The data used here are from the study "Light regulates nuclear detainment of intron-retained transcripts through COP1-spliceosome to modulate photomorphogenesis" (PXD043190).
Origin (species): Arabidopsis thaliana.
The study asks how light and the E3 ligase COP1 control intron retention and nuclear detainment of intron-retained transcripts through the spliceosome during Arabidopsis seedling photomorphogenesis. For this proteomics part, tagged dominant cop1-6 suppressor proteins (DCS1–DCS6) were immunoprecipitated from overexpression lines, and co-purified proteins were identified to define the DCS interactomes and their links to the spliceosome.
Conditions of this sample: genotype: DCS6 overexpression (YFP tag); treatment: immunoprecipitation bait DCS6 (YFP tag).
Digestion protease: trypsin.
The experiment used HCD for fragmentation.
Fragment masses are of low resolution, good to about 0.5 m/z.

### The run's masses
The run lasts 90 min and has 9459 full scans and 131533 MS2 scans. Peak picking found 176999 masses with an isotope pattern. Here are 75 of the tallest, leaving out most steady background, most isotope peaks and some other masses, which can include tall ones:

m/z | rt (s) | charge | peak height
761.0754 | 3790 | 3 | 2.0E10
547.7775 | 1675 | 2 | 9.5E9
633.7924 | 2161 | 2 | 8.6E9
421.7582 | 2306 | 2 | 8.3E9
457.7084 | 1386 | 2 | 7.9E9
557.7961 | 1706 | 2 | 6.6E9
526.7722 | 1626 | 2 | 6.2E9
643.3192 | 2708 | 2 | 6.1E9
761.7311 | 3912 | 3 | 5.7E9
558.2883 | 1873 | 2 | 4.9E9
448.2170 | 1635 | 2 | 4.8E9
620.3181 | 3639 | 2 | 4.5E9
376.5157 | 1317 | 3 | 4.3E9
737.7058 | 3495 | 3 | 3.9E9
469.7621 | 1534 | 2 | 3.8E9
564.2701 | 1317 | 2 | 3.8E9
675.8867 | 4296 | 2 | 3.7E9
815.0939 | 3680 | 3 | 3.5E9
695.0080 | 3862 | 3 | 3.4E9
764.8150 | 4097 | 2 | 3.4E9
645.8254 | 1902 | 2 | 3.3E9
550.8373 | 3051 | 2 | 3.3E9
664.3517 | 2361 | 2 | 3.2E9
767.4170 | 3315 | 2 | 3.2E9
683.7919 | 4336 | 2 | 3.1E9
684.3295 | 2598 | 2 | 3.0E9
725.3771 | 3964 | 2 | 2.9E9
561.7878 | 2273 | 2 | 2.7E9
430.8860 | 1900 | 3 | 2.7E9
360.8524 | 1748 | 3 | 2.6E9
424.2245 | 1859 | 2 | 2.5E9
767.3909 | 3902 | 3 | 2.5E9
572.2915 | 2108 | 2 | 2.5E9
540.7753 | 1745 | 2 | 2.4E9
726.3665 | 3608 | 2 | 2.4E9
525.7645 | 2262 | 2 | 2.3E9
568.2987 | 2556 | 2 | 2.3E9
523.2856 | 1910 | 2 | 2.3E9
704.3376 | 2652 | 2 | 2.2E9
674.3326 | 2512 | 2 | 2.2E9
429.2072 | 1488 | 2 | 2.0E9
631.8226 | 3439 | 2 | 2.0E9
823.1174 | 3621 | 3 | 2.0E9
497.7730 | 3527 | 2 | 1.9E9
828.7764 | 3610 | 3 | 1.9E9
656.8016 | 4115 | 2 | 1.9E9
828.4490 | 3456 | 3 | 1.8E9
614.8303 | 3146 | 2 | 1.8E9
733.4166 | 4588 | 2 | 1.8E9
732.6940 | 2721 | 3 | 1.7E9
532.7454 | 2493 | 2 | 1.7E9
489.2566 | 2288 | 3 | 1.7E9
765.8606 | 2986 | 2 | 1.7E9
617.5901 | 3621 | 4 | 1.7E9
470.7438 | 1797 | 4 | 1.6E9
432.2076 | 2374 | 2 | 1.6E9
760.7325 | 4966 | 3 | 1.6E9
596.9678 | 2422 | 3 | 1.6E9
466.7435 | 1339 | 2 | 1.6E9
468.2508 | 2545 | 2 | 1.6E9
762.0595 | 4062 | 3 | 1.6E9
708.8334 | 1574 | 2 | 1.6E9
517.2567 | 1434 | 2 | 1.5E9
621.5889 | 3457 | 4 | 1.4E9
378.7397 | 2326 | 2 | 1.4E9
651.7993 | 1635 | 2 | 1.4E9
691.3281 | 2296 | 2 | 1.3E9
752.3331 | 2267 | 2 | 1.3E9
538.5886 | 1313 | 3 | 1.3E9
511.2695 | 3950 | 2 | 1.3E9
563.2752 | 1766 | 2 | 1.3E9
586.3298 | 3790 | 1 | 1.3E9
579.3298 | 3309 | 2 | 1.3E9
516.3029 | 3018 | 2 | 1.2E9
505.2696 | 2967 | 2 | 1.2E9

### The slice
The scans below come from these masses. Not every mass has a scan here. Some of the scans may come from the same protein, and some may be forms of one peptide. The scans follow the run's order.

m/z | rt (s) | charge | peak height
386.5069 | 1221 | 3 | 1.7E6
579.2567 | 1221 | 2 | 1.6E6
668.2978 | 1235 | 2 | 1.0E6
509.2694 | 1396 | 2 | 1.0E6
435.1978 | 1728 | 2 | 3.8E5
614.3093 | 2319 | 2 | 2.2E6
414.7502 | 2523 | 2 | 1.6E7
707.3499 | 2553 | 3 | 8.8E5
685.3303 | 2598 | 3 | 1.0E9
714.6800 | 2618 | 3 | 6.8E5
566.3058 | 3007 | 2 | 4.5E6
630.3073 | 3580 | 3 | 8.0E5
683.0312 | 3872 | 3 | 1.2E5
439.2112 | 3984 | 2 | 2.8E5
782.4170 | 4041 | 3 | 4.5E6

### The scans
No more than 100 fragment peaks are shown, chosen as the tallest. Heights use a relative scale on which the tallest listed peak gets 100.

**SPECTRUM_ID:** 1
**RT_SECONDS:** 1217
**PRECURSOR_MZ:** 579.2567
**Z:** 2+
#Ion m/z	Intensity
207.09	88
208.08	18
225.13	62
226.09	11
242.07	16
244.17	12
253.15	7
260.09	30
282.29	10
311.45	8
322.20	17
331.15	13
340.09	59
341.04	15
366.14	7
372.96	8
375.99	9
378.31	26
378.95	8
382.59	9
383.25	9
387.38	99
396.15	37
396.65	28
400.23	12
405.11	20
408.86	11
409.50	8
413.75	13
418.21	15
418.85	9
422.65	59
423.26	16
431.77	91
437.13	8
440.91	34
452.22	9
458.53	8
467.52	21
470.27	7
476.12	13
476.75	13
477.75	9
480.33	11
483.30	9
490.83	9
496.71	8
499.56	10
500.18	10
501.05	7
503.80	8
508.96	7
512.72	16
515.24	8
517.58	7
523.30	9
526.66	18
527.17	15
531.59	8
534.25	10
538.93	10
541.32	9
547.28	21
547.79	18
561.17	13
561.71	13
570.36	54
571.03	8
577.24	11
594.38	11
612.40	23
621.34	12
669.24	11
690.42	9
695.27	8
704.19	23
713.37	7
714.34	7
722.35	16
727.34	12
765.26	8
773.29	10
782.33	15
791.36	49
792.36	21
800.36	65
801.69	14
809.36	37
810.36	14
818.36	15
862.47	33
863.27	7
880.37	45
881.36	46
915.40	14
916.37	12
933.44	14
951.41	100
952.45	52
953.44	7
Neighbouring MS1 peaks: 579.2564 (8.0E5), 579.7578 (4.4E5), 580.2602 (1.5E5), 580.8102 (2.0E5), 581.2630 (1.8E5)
Putative peptide: SHDPPSTSAATS
How sure: secure
Alternatives: none in contention
Source protein: DNA repair RAD52-like protein 2, chloroplastic (RAD52-2, Q9FIJ4)
Assignments: 207.09 (y2) | 225.13 (b2) | 322.20 (b3-H2O) | 331.15 (y4-H2O) | 340.09 (b3) | 418.21 (y5-H2O) | 437.13 (b4) | 440.91 (b9++) | 534.25 (b5) | 570.36 (prec-H2O++) | 621.34 (b6) | 722.35 (b7) | 791.36 (b8-H2O) | 792.36 (b8-H2O 13C) | 809.36 (b8) | 810.36 (b8 13C) | 818.36 (y9) | 880.37 (b9) | 915.40 (y10-H2O) | 933.44 (y10) | 951.41 (b10) | 952.45 (b10 13C)

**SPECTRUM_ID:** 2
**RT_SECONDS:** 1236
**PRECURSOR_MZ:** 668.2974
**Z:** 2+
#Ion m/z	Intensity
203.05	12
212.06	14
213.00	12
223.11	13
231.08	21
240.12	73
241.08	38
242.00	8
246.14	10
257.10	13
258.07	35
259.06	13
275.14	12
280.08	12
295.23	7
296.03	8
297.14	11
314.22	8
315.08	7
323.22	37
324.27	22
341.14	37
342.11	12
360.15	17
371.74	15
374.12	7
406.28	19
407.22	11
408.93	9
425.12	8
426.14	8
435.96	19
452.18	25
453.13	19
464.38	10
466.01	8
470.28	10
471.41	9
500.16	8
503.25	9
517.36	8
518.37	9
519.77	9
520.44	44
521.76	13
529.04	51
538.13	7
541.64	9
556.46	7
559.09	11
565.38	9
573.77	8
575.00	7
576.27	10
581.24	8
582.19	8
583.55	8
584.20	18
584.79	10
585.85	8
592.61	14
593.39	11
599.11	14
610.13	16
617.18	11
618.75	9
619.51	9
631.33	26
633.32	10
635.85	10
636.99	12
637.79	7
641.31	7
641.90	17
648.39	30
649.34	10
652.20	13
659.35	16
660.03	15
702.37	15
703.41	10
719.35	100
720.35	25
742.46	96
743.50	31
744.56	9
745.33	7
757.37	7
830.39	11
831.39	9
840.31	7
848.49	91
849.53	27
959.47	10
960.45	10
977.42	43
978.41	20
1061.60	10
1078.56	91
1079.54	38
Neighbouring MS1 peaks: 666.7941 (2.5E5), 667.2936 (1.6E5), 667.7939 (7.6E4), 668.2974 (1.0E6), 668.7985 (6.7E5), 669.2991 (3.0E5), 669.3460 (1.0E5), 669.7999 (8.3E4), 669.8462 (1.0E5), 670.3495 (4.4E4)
Putative peptide: EQTEEAQNMQK
How sure: secure
Alternatives: none in contention
Source protein: CID domain-containing protein (At5g10060, A0A5S9Y2V8)
Assignments: 240.12 (b2-H2O) | 258.07 (b2) | 275.14 (y2) | 341.14 (b3-H2O) | 406.28 (y3) | 470.28 (b4-H2O) | 503.25 (y4-NH3) | 520.44 (y4) | 631.33 (y5-NH3) | 648.39 (y5) | 649.34 (y5 13C) | 659.35 (prec-H2O++) | 702.37 (y6-NH3) | 719.35 (y6) | 720.35 (y6 13C) | 848.49 (y7) | 849.53 (y7 13C) | 959.47 (y8-H2O) | 960.45 (y8-NH3) | 977.42 (y8) | 978.41 (y8 13C) | 1078.56 (y9) | 1079.54 (y9 13C)

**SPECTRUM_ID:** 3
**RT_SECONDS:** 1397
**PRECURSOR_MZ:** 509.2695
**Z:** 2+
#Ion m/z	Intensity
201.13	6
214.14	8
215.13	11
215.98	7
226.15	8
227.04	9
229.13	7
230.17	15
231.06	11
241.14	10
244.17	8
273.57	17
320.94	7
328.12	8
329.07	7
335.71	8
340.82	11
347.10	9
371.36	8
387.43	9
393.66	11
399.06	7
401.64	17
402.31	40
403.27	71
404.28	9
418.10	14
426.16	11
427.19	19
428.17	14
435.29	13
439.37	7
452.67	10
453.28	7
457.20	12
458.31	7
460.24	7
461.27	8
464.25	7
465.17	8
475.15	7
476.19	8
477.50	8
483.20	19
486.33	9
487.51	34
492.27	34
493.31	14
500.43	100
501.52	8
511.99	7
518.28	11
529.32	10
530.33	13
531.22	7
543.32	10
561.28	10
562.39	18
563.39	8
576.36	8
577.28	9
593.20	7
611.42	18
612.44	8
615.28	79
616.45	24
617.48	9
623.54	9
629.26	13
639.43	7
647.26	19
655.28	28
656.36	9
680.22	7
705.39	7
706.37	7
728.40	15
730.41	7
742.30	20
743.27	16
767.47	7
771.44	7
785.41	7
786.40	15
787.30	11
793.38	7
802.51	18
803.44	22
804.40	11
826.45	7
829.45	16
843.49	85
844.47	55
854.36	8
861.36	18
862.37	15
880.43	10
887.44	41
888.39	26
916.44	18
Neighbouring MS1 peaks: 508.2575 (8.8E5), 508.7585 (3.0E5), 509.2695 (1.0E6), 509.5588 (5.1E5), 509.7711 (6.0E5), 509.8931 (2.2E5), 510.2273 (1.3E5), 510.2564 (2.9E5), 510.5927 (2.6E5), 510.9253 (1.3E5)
Putative peptide: ITREDIDR
How sure: secure
Alternatives: none in contention
Source protein: Sucrose-phosphate synthase 4 (SPS4, F4JLK2)
Assignments: 215.13 (b2) | 371.36 (b3) | 402.31 (y6++) | 403.27 (y3) | 404.28 (y3 13C) | 483.20 (b4-NH3) | 500.43 (prec-H2O++) | 518.28 (y4) | 615.28 (b5) | 616.45 (b5 13C) | 647.26 (y5) | 728.40 (b6) | 785.41 (y6-H2O) | 803.44 (y6) | 804.40 (y6 13C) | 826.45 (b7-NH3) | 843.49 (b7) | 844.47 (b7 13C)

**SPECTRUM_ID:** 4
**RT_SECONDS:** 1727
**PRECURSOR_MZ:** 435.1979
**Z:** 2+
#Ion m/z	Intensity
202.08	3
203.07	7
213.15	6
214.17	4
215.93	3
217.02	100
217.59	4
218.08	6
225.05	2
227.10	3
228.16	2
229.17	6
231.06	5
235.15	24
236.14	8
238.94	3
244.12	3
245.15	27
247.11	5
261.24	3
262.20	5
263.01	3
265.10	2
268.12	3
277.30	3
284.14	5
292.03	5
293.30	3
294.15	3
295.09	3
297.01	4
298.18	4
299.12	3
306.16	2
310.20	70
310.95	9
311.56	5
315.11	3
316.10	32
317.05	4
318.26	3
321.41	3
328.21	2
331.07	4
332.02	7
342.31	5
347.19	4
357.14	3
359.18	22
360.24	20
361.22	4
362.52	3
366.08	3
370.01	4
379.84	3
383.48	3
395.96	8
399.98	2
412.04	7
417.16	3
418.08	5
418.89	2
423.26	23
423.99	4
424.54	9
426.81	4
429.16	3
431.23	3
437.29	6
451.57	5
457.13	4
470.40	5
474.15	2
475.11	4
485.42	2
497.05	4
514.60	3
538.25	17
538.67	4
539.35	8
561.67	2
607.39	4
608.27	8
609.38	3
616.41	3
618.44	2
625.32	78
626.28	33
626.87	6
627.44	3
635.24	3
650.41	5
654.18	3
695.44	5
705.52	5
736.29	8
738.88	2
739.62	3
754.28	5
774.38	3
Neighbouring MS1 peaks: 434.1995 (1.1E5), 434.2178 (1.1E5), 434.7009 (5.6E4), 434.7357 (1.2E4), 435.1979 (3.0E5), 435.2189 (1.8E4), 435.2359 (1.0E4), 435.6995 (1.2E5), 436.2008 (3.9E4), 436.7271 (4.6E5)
Putative peptide: DESDLYK
How sure: secure
Alternatives: none in contention
Source protein: Sucrose-phosphate synthase 4 (SPS4, F4JLK2)
Assignments: 217.02 (a2) | 227.10 (b2-H2O) | 245.15 (b2) | 310.20 (y2) | 332.02 (b3) | 423.26 (y3) | 429.16 (b4-H2O) | 538.25 (y4) | 608.27 (y5-NH3) | 609.38 (y5-NH3 13C) | 625.32 (y5) | 626.28 (y5 13C)

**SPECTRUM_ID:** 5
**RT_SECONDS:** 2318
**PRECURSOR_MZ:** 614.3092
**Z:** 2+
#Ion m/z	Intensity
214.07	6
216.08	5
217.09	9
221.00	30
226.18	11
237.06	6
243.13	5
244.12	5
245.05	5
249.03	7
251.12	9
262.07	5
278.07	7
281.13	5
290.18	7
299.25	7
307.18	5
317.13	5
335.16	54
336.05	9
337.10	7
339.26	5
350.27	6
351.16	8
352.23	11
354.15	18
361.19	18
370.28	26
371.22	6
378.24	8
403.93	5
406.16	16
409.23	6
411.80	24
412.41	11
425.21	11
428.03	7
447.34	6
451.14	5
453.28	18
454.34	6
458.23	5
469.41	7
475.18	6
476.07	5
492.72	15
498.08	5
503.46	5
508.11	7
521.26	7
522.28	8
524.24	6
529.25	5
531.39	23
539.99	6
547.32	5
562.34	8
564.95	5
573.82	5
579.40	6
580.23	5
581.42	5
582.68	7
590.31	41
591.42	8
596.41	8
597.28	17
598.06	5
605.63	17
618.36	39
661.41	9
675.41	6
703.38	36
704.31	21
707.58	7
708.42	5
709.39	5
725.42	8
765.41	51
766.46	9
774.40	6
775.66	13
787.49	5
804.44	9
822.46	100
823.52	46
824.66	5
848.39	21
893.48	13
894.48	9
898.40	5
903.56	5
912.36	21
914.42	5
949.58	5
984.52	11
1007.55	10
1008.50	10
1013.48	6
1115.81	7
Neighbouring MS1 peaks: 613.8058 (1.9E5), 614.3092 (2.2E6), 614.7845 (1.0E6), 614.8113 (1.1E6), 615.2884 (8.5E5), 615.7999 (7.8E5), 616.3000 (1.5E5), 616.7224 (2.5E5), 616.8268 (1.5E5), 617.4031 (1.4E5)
Putative peptide: GYNAPQQVHIT
How sure: secure
Alternatives: none in contention
Source protein: Bifunctional purple acid phosphatase 26 (PAP26, Q949Y3) (or a close relative)
Assignments: 221.00 (b2) | 307.18 (a3) | 317.13 (b3-H2O) | 335.16 (b3) | 352.23 (y3-H2O) | 370.28 (y3) | 371.22 (y3 13C) | 378.24 (a4) | 406.16 (b4) | 411.80 (y7++) | 469.41 (y4) | 475.18 (a5) | 579.40 (y5-H2O) | 597.28 (y5) | 605.63 (prec-H2O++) | 725.42 (y6) | 804.44 (y7-H2O) | 822.46 (y7) | 823.52 (y7 13C) | 893.48 (y8) | 1007.55 (y9)

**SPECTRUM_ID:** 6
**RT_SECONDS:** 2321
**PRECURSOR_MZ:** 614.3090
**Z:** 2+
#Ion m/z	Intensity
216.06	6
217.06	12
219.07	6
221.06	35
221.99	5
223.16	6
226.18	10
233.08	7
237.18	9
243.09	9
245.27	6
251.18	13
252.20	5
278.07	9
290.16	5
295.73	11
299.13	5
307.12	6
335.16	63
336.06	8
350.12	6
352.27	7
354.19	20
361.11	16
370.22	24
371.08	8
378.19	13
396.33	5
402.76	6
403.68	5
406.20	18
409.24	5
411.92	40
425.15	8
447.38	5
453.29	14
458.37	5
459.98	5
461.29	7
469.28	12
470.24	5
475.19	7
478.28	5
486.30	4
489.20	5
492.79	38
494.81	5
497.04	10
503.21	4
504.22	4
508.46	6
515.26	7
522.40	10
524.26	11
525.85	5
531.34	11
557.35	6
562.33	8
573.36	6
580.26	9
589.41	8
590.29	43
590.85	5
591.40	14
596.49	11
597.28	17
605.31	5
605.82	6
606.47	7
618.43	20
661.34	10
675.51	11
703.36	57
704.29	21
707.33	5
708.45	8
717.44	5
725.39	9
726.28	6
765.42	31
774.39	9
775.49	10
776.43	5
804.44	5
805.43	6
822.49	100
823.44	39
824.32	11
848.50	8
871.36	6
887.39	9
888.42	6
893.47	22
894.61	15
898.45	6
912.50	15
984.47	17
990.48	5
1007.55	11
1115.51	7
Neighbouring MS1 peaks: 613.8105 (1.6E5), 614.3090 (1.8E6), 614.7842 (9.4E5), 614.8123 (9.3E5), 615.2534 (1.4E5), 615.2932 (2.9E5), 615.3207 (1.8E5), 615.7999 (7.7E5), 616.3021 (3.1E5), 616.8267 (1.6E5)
Same precursor as scan 5 and at about the same time. The peaks in common include scan 5's y3, y4, y5, y6, y7, y7++, y8 and y9.
Putative peptide: GYNAPQQVHIT
How sure: secure
Alternatives: none in contention
Source protein: Bifunctional purple acid phosphatase 26 (PAP26, Q949Y3) (or a close relative)
Assignments: 221.06 (b2) | 233.08 (y2) | 307.12 (a3) | 335.16 (b3) | 352.27 (y3-H2O) | 370.22 (y3) | 371.08 (y3 13C) | 378.19 (a4) | 406.20 (b4) | 411.92 (y7++) | 469.28 (y4) | 486.30 (b5-NH3) | 503.21 (b5) | 597.28 (y5) | 707.33 (y6-H2O) | 708.45 (y6-NH3) | 725.39 (y6) | 804.44 (y7-H2O) | 805.43 (y7-NH3) | 822.49 (y7) | 823.44 (y7 13C) | 893.47 (y8) | 894.61 (y8 13C) | 990.48 (y9-NH3) | 1007.55 (y9)

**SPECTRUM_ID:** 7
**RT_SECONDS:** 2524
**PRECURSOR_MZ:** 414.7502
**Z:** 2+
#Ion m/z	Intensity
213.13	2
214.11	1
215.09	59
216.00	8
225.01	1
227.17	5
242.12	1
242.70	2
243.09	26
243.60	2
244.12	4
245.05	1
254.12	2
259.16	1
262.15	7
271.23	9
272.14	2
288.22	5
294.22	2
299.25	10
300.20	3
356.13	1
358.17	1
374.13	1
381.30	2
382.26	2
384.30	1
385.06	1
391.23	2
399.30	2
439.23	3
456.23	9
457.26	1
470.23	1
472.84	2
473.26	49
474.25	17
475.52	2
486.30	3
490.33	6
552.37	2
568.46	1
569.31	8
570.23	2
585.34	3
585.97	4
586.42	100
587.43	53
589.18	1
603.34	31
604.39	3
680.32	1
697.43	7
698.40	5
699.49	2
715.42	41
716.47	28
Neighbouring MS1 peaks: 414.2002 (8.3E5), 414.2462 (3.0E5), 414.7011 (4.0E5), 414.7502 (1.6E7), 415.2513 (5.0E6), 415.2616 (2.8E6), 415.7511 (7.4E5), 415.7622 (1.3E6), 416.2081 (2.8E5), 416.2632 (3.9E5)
Putative peptide: NQITKPK
How sure: probable
Alternatives: LEIGQIR - outside chance
More than one peptide fits the precursor and some of the fragments.
Source protein: Polyprotein (Q9FLA4)
Assignments (top candidate): 215.09 (a2) | 227.17 (y2-NH3) | 243.09 (b2) | 244.12 (y2) | 439.23 (b4-H2O) | 456.23 (y4-NH3) | 473.26 (y4) | 474.25 (y4 13C) | 569.31 (y5-NH3) | 570.23 (y5-NH3 13C) | 585.34 (b5) | 586.42 (y5) | 697.43 (y6-NH3)

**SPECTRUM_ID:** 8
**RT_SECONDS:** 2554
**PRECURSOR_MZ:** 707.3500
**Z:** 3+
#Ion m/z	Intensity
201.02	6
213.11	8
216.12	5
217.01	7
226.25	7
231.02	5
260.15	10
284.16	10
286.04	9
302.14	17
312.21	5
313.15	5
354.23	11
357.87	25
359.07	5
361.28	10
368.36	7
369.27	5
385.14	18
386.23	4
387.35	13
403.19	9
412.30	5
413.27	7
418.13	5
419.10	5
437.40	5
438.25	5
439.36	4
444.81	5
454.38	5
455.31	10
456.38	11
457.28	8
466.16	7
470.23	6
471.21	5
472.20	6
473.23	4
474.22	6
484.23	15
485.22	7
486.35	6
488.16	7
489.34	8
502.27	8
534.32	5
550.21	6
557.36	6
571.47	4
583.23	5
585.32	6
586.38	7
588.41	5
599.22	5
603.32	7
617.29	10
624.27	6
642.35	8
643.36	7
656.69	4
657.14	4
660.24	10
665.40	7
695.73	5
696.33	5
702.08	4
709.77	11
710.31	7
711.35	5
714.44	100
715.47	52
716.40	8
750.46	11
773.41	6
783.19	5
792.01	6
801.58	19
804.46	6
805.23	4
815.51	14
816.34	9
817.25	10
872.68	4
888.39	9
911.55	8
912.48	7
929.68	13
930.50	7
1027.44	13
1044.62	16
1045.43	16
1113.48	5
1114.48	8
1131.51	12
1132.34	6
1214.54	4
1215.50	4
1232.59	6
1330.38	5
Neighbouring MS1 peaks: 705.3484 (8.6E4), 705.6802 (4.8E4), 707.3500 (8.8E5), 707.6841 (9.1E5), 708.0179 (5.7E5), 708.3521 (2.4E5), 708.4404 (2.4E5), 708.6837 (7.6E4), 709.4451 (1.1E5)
Putative peptide: TAETVTGIDTSDNTPQQTIK
How sure: secure
Alternatives: none in contention
Source protein: Small ribosomal subunit protein cS23z (At1g68590, Q9SX22)
Assignments: 260.15 (y2) | 284.16 (b3-H2O) | 302.14 (b3) | 357.87 (y6++) | 361.28 (y3) | 385.14 (b4-H2O) | 386.23 (b4-H2O 13C) | 387.35 (b8++) | 403.19 (b4) | 484.23 (b5-H2O) | 489.34 (y4) | 502.27 (b5) | 585.32 (b6-H2O) | 603.32 (b6) | 617.29 (y5) | 642.35 (b7-H2O) | 660.24 (b7) | 714.44 (y6) | 715.47 (y6 13C) | 750.46 (y14-H2O++) | 773.41 (b8) | 815.51 (y7) | 888.39 (b9) | 911.55 (y8-H2O) | 929.68 (y8) | 930.50 (y8 13C) | 1027.44 (y9-NH3) | 1044.62 (y9) | 1131.51 (y10) | 1132.34 (y10 13C) | 1232.59 (y11)

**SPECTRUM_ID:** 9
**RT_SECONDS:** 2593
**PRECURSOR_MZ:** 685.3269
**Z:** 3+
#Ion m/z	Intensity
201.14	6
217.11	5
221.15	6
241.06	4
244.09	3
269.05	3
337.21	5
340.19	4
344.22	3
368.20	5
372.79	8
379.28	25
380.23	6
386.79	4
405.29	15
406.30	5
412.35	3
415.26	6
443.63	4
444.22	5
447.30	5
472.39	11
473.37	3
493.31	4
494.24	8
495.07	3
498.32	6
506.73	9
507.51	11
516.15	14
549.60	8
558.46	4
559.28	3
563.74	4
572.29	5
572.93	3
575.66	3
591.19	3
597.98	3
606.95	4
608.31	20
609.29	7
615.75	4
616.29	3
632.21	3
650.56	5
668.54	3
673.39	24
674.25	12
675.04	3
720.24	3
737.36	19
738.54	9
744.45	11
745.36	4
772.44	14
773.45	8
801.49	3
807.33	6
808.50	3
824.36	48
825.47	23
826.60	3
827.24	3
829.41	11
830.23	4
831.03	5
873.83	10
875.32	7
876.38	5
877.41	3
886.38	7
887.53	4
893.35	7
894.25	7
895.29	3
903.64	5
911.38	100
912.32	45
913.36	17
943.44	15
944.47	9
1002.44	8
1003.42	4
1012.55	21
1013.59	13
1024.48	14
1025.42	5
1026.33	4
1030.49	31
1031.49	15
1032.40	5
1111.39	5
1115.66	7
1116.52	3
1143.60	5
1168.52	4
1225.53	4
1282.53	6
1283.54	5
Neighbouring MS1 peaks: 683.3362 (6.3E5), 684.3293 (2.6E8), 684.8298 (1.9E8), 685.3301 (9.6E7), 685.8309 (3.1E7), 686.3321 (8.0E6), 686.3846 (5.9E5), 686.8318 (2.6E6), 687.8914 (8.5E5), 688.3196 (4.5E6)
Putative peptide: TFRPGNVGGGSLSSENDGFR
How sure: secure
Alternatives: none in contention
Source protein: Nicalin (At3g44330, A0A654FDL4)
Assignments: 221.15 (a2) | 379.28 (y3) | 380.23 (y3 13C) | 405.29 (b3) | 406.30 (b3 13C) | 472.39 (b10++) | 494.24 (y4) | 495.07 (y4 13C) | 506.73 (b11-H2O++) | 516.15 (b11++) | 572.29 (b12++) | 608.31 (y5) | 609.29 (y5 13C) | 673.39 (b6) | 674.25 (b6 13C) | 737.36 (y6) | 738.54 (y6 13C) | 744.45 (a7) | 772.44 (b7) | 773.45 (b7 13C) | 807.33 (y7-NH3) | 808.50 (y7-NH3 13C) | 824.36 (y7) | 829.41 (b8) | 830.23 (b8 13C) | 886.38 (b9) | 887.53 (b9 13C) | 893.35 (y8-H2O) | 903.64 (y18++) | 911.38 (y8) | 912.32 (y8 13C) | 943.44 (b10) | 944.47 (b10 13C) | 1012.55 (b11-H2O) | 1013.59 (b11-H2O 13C) | 1024.48 (y9) | 1025.42 (y9 13C) | 1030.49 (b11) | 1031.49 (b11 13C) | 1143.60 (b12) | 1168.52 (y11) | 1225.53 (y12) | 1282.53 (y13) | 1283.54 (y13 13C)

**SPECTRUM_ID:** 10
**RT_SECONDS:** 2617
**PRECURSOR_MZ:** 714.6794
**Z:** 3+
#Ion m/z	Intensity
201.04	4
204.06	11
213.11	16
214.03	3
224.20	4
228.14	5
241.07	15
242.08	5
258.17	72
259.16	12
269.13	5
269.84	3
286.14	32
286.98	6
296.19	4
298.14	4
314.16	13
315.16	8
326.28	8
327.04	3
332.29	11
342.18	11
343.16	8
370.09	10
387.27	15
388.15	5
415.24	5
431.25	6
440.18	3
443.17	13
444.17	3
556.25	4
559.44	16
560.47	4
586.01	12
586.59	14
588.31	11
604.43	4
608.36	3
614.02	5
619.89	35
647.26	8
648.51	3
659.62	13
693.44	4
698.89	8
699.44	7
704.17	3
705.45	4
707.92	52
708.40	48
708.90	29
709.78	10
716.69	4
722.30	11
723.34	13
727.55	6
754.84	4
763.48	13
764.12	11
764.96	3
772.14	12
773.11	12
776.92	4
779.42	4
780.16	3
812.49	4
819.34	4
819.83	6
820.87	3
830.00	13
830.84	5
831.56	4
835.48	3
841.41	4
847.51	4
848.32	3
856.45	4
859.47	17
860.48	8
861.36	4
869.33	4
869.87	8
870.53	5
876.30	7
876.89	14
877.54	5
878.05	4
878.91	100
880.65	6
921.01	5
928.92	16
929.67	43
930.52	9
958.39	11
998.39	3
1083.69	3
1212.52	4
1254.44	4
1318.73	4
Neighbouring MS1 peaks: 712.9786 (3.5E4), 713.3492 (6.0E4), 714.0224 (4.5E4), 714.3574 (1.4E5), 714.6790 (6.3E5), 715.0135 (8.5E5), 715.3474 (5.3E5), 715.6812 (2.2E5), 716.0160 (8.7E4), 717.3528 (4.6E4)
Putative peptide: WVTPDEPGSSQVHYGAVQGK
How sure: secure
Alternatives: none in contention
Source protein: Bifunctional purple acid phosphatase 26 (PAP26, Q949Y3)
Assignments: 204.06 (y2) | 258.17 (a2) | 286.14 (b2) | 314.16 (y3-H2O) | 332.29 (y3) | 387.27 (b3) | 388.15 (b3 13C) | 431.25 (y4) | 559.44 (y6) | 560.47 (y6 13C) | 586.01 (y17+++) | 619.89 (y18+++) | 659.62 (y13++) | 707.92 (y14++) | 722.30 (y7) | 763.48 (y15-H2O++) | 830.00 (y16++) | 856.45 (b16++) | 859.47 (y8) | 860.48 (y8 13C) | 878.91 (y17++) | 928.92 (y18++) | 958.39 (y9)

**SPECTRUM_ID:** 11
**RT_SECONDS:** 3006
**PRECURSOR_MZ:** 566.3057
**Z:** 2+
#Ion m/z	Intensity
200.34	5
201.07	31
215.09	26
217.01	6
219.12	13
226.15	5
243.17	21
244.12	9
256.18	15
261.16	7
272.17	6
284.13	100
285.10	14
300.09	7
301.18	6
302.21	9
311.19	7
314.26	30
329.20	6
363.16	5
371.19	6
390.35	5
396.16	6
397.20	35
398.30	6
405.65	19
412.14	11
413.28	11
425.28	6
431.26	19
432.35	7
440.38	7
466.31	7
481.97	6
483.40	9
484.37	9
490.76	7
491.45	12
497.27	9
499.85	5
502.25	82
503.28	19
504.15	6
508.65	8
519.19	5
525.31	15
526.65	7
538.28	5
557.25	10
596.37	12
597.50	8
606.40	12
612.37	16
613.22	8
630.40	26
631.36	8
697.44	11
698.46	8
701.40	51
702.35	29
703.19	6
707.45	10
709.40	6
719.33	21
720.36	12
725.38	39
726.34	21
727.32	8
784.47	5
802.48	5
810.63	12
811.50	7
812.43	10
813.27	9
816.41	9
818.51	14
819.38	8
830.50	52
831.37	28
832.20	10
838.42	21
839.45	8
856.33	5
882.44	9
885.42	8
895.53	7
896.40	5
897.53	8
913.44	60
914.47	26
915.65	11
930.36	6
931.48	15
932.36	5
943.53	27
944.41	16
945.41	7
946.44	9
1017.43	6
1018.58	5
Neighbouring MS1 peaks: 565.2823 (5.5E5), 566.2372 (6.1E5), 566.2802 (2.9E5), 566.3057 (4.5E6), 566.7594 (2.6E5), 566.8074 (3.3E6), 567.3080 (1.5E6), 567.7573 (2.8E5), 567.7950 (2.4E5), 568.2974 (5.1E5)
Putative peptide: STLEAKPWIS
How sure: secure
Alternatives: none in contention
Source protein: Small ribosomal subunit protein cS23z (At1g68590, Q9SX22)
Assignments: 219.12 (y2) | 284.13 (b3-H2O) | 302.21 (b3) | 431.26 (b4) | 432.35 (b4 13C) | 502.25 (y4 or b5) | 557.25 (prec-H2O++) | 612.37 (b6-H2O or y5-H2O) | 630.40 (y5 or b6) | 701.40 (y6) | 702.35 (y6 13C) | 709.40 (b7-H2O) | 812.43 (y7-H2O) | 830.50 (y7) | 831.37 (y7 13C) | 895.53 (b8-H2O) | 913.44 (b8) | 914.47 (b8 13C) | 943.53 (y8) | 944.41 (y8 13C)

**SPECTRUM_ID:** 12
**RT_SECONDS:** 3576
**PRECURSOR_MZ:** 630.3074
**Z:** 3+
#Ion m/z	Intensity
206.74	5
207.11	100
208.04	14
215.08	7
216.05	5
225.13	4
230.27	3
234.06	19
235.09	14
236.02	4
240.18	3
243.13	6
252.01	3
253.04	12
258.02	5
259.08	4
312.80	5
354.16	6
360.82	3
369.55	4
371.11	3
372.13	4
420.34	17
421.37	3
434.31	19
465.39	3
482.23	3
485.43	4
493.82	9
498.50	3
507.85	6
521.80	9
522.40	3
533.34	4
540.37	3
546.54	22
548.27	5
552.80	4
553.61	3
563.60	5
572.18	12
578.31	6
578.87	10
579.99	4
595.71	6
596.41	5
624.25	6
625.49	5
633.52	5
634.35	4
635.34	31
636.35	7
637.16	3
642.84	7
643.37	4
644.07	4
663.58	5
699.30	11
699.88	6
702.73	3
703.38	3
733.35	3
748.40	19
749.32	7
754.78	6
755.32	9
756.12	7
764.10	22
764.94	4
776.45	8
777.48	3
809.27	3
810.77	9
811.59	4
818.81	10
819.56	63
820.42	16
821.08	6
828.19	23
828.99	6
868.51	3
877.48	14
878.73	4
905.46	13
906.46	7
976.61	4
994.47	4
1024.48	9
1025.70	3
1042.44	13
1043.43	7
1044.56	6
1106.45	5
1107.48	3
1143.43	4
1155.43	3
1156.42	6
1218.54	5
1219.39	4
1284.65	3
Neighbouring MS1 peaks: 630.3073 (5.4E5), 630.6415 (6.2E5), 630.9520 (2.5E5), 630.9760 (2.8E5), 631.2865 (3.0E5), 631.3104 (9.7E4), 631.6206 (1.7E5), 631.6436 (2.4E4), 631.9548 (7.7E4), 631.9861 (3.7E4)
Putative peptide: SFQELELHENELWSK
How sure: secure
Alternatives: none in contention
Source protein: UDP-glycosyltransferase 74F2 (UGT74F2, O22822)
Assignments: 207.11 (a2) | 234.06 (y2) | 420.34 (y3) | 421.37 (y3 13C) | 521.80 (y8++) | 533.34 (y4) | 578.31 (y9++) | 642.84 (y10++) | 699.30 (y11++) | 755.32 (y12-NH3++ or y12-H2O++) | 764.10 (y12++) | 776.45 (y6) | 777.48 (y6 13C) | 819.56 (b13-H2O++ or y13-NH3++) | 828.19 (y13++ or b13++) | 905.46 (y7) | 906.46 (y7 13C) | 1024.48 (y8-H2O) | 1042.44 (y8) | 1043.43 (y8 13C) | 1284.65 (y10)

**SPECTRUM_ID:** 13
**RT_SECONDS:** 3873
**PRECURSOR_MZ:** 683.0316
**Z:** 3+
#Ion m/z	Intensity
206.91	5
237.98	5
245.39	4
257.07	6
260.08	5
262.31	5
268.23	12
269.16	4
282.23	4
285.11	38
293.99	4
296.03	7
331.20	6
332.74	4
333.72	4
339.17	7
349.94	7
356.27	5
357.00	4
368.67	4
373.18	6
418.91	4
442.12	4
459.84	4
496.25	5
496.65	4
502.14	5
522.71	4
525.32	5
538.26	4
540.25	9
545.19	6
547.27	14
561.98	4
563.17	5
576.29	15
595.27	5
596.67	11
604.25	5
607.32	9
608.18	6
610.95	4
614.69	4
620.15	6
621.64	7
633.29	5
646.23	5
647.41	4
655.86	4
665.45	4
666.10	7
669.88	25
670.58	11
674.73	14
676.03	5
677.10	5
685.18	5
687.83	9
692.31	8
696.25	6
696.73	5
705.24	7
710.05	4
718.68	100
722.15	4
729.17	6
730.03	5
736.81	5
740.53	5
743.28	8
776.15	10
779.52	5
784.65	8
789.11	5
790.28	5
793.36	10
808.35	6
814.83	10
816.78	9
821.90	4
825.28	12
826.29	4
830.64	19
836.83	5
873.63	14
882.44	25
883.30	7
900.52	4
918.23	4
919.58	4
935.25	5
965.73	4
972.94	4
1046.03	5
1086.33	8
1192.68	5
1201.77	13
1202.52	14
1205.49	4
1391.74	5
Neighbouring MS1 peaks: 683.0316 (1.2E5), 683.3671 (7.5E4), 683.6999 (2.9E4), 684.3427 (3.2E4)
Putative peptide: NGLLVDPHDQQAISDALLK
How sure: secure
Alternatives: none in contention
Source protein: Sucrose-phosphate synthase 4 (SPS4, F4JLK2)
Assignments: 268.23 (b3-NH3) | 285.11 (b3) | 669.88 (y12++) | 718.68 (y13++) | 776.15 (y14++) | 793.36 (b15-H2O++) | 816.78 (y15-H2O++) | 825.28 (y15++) | 830.64 (y8) | 882.44 (y16++) | 1201.77 (y11)

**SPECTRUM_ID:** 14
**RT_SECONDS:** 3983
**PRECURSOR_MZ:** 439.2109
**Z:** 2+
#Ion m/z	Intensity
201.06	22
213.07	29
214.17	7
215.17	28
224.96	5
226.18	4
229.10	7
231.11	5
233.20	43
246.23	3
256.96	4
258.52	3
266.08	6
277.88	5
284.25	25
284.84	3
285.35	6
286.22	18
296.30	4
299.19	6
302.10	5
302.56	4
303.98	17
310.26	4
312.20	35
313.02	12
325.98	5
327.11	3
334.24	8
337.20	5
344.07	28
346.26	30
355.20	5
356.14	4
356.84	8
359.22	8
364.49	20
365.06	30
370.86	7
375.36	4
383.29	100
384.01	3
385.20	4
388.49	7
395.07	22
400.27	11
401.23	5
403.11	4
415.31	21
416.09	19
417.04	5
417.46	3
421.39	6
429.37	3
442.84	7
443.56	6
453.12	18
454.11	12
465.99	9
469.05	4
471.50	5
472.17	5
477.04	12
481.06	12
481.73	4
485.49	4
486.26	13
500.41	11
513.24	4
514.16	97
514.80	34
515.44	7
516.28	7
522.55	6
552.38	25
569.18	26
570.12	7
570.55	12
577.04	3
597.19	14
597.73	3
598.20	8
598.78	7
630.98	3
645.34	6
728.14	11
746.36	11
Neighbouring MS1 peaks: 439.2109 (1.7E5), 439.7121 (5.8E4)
Putative peptide: MPDVAMTL
How sure: secure
Alternatives: none in contention
Source protein: 3-phosphoshikimate 1-carboxyvinyltransferase, chloroplastic (At2g45300, P05466)
Assignments: 201.06 (a2) | 215.17 (y2-H2O) | 229.10 (b2) | 233.20 (y2) | 344.07 (b3) | 514.16 (b5) | 516.28 (y5-H2O) | 645.34 (b6) | 746.36 (y7 or b7)

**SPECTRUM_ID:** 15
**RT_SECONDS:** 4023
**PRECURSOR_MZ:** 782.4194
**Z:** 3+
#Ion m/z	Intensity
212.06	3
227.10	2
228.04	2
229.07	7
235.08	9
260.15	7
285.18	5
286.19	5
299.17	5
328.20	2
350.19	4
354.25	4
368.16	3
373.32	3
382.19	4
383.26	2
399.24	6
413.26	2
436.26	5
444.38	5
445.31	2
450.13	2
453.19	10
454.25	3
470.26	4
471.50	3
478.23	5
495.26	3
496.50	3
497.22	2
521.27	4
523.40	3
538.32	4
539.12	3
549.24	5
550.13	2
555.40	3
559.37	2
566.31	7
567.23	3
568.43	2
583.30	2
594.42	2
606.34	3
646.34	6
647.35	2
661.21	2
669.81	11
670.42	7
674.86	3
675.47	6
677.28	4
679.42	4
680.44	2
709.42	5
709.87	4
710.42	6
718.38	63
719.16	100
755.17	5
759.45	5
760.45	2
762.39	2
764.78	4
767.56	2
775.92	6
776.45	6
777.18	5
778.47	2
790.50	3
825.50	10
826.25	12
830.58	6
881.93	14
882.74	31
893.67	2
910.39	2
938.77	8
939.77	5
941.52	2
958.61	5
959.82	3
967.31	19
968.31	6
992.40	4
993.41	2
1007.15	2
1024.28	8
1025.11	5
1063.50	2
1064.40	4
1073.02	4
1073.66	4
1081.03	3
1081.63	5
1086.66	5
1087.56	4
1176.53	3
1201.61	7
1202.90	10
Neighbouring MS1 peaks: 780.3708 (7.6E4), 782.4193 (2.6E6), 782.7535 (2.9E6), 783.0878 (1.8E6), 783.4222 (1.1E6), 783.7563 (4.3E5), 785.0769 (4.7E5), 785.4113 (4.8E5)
Relative to scan 13, the neutral mass is about 298.16 Da heavier. The peaks in common include that scan's y8, y11, y12++, y13++ and y15++. Shifted by that mass: that scan's b3 to 583.30 (b6 here).
Putative peptide: ALNNGLLVDPHDQQAISDALLK
How sure: secure
Alternatives: none in contention
Source protein: Sucrose-phosphate synthase 4 (SPS4, F4JLK2)
Assignments: 260.15 (y2) | 299.17 (b3) | 373.32 (y3) | 413.26 (b4) | 444.38 (y4) | 453.19 (b5-NH3) | 454.25 (b5-NH3 13C) | 470.26 (b5) | 559.37 (y5) | 583.30 (b6) | 646.34 (y6) | 647.35 (y6 13C) | 669.81 (y12++) | 718.38 (y13++) | 759.45 (y7) | 760.45 (y7 13C) | 825.50 (y15++) | 830.58 (y8) | 881.93 (y16++) | 910.39 (b9) | 938.77 (y17++) | 967.31 (y18++) | 1086.66 (y10) | 1087.56 (y10 13C) | 1201.61 (y11)

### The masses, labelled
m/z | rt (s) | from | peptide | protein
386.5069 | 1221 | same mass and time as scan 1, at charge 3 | SHDPPSTSAATS | RAD52-2
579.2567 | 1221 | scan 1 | SHDPPSTSAATS | RAD52-2
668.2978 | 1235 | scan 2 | EQTEEAQNMQK | CID domain-containing protein (A0A5S9Y2V8)
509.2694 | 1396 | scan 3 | ITREDIDR | SPS4
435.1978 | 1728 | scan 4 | DESDLYK | SPS4
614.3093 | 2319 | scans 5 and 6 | GYNAPQQVHIT | PAP26 (or a close relative)
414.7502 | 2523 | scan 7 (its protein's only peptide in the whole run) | NQITKPK | Polyprotein (Q9FLA4) (rests on one peptide)
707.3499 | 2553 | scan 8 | TAETVTGIDTSDNTPQQTIK | At1g68590
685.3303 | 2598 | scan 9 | TFRPGNVGGGSLSSENDGFR | Nicalin (A0A654FDL4)
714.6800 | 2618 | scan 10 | WVTPDEPGSSQVHYGAVQGK | PAP26
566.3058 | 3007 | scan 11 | STLEAKPWIS | At1g68590
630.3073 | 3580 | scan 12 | SFQELELHENELWSK | UGT74F2
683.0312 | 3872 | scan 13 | NGLLVDPHDQQAISDALLK | SPS4
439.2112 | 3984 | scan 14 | MPDVAMTL | At2g45300
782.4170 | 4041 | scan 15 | ALNNGLLVDPHDQQAISDALLK | SPS4

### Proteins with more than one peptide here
- Scans 3, 4, 13 and 15: 4 peptides of Sucrose-phosphate synthase 4 (SPS4, F4JLK2). These scans cover residues 76-82, 376-383 and 636-657 of its 1050 residues.
- Scans 5, 6 and 10: 2 peptides of Bifunctional purple acid phosphatase 26 (PAP26, Q949Y3). These scans cover residues 50-60 and 73-92 of its 475 residues. 1 of the peptides could also come from a close relative.
- Scans 8 and 11: 2 peptides of Small ribosomal subunit protein cS23z (At1g68590, Q9SX22). These scans cover residues 56-75 and 129-138 of its 166 residues.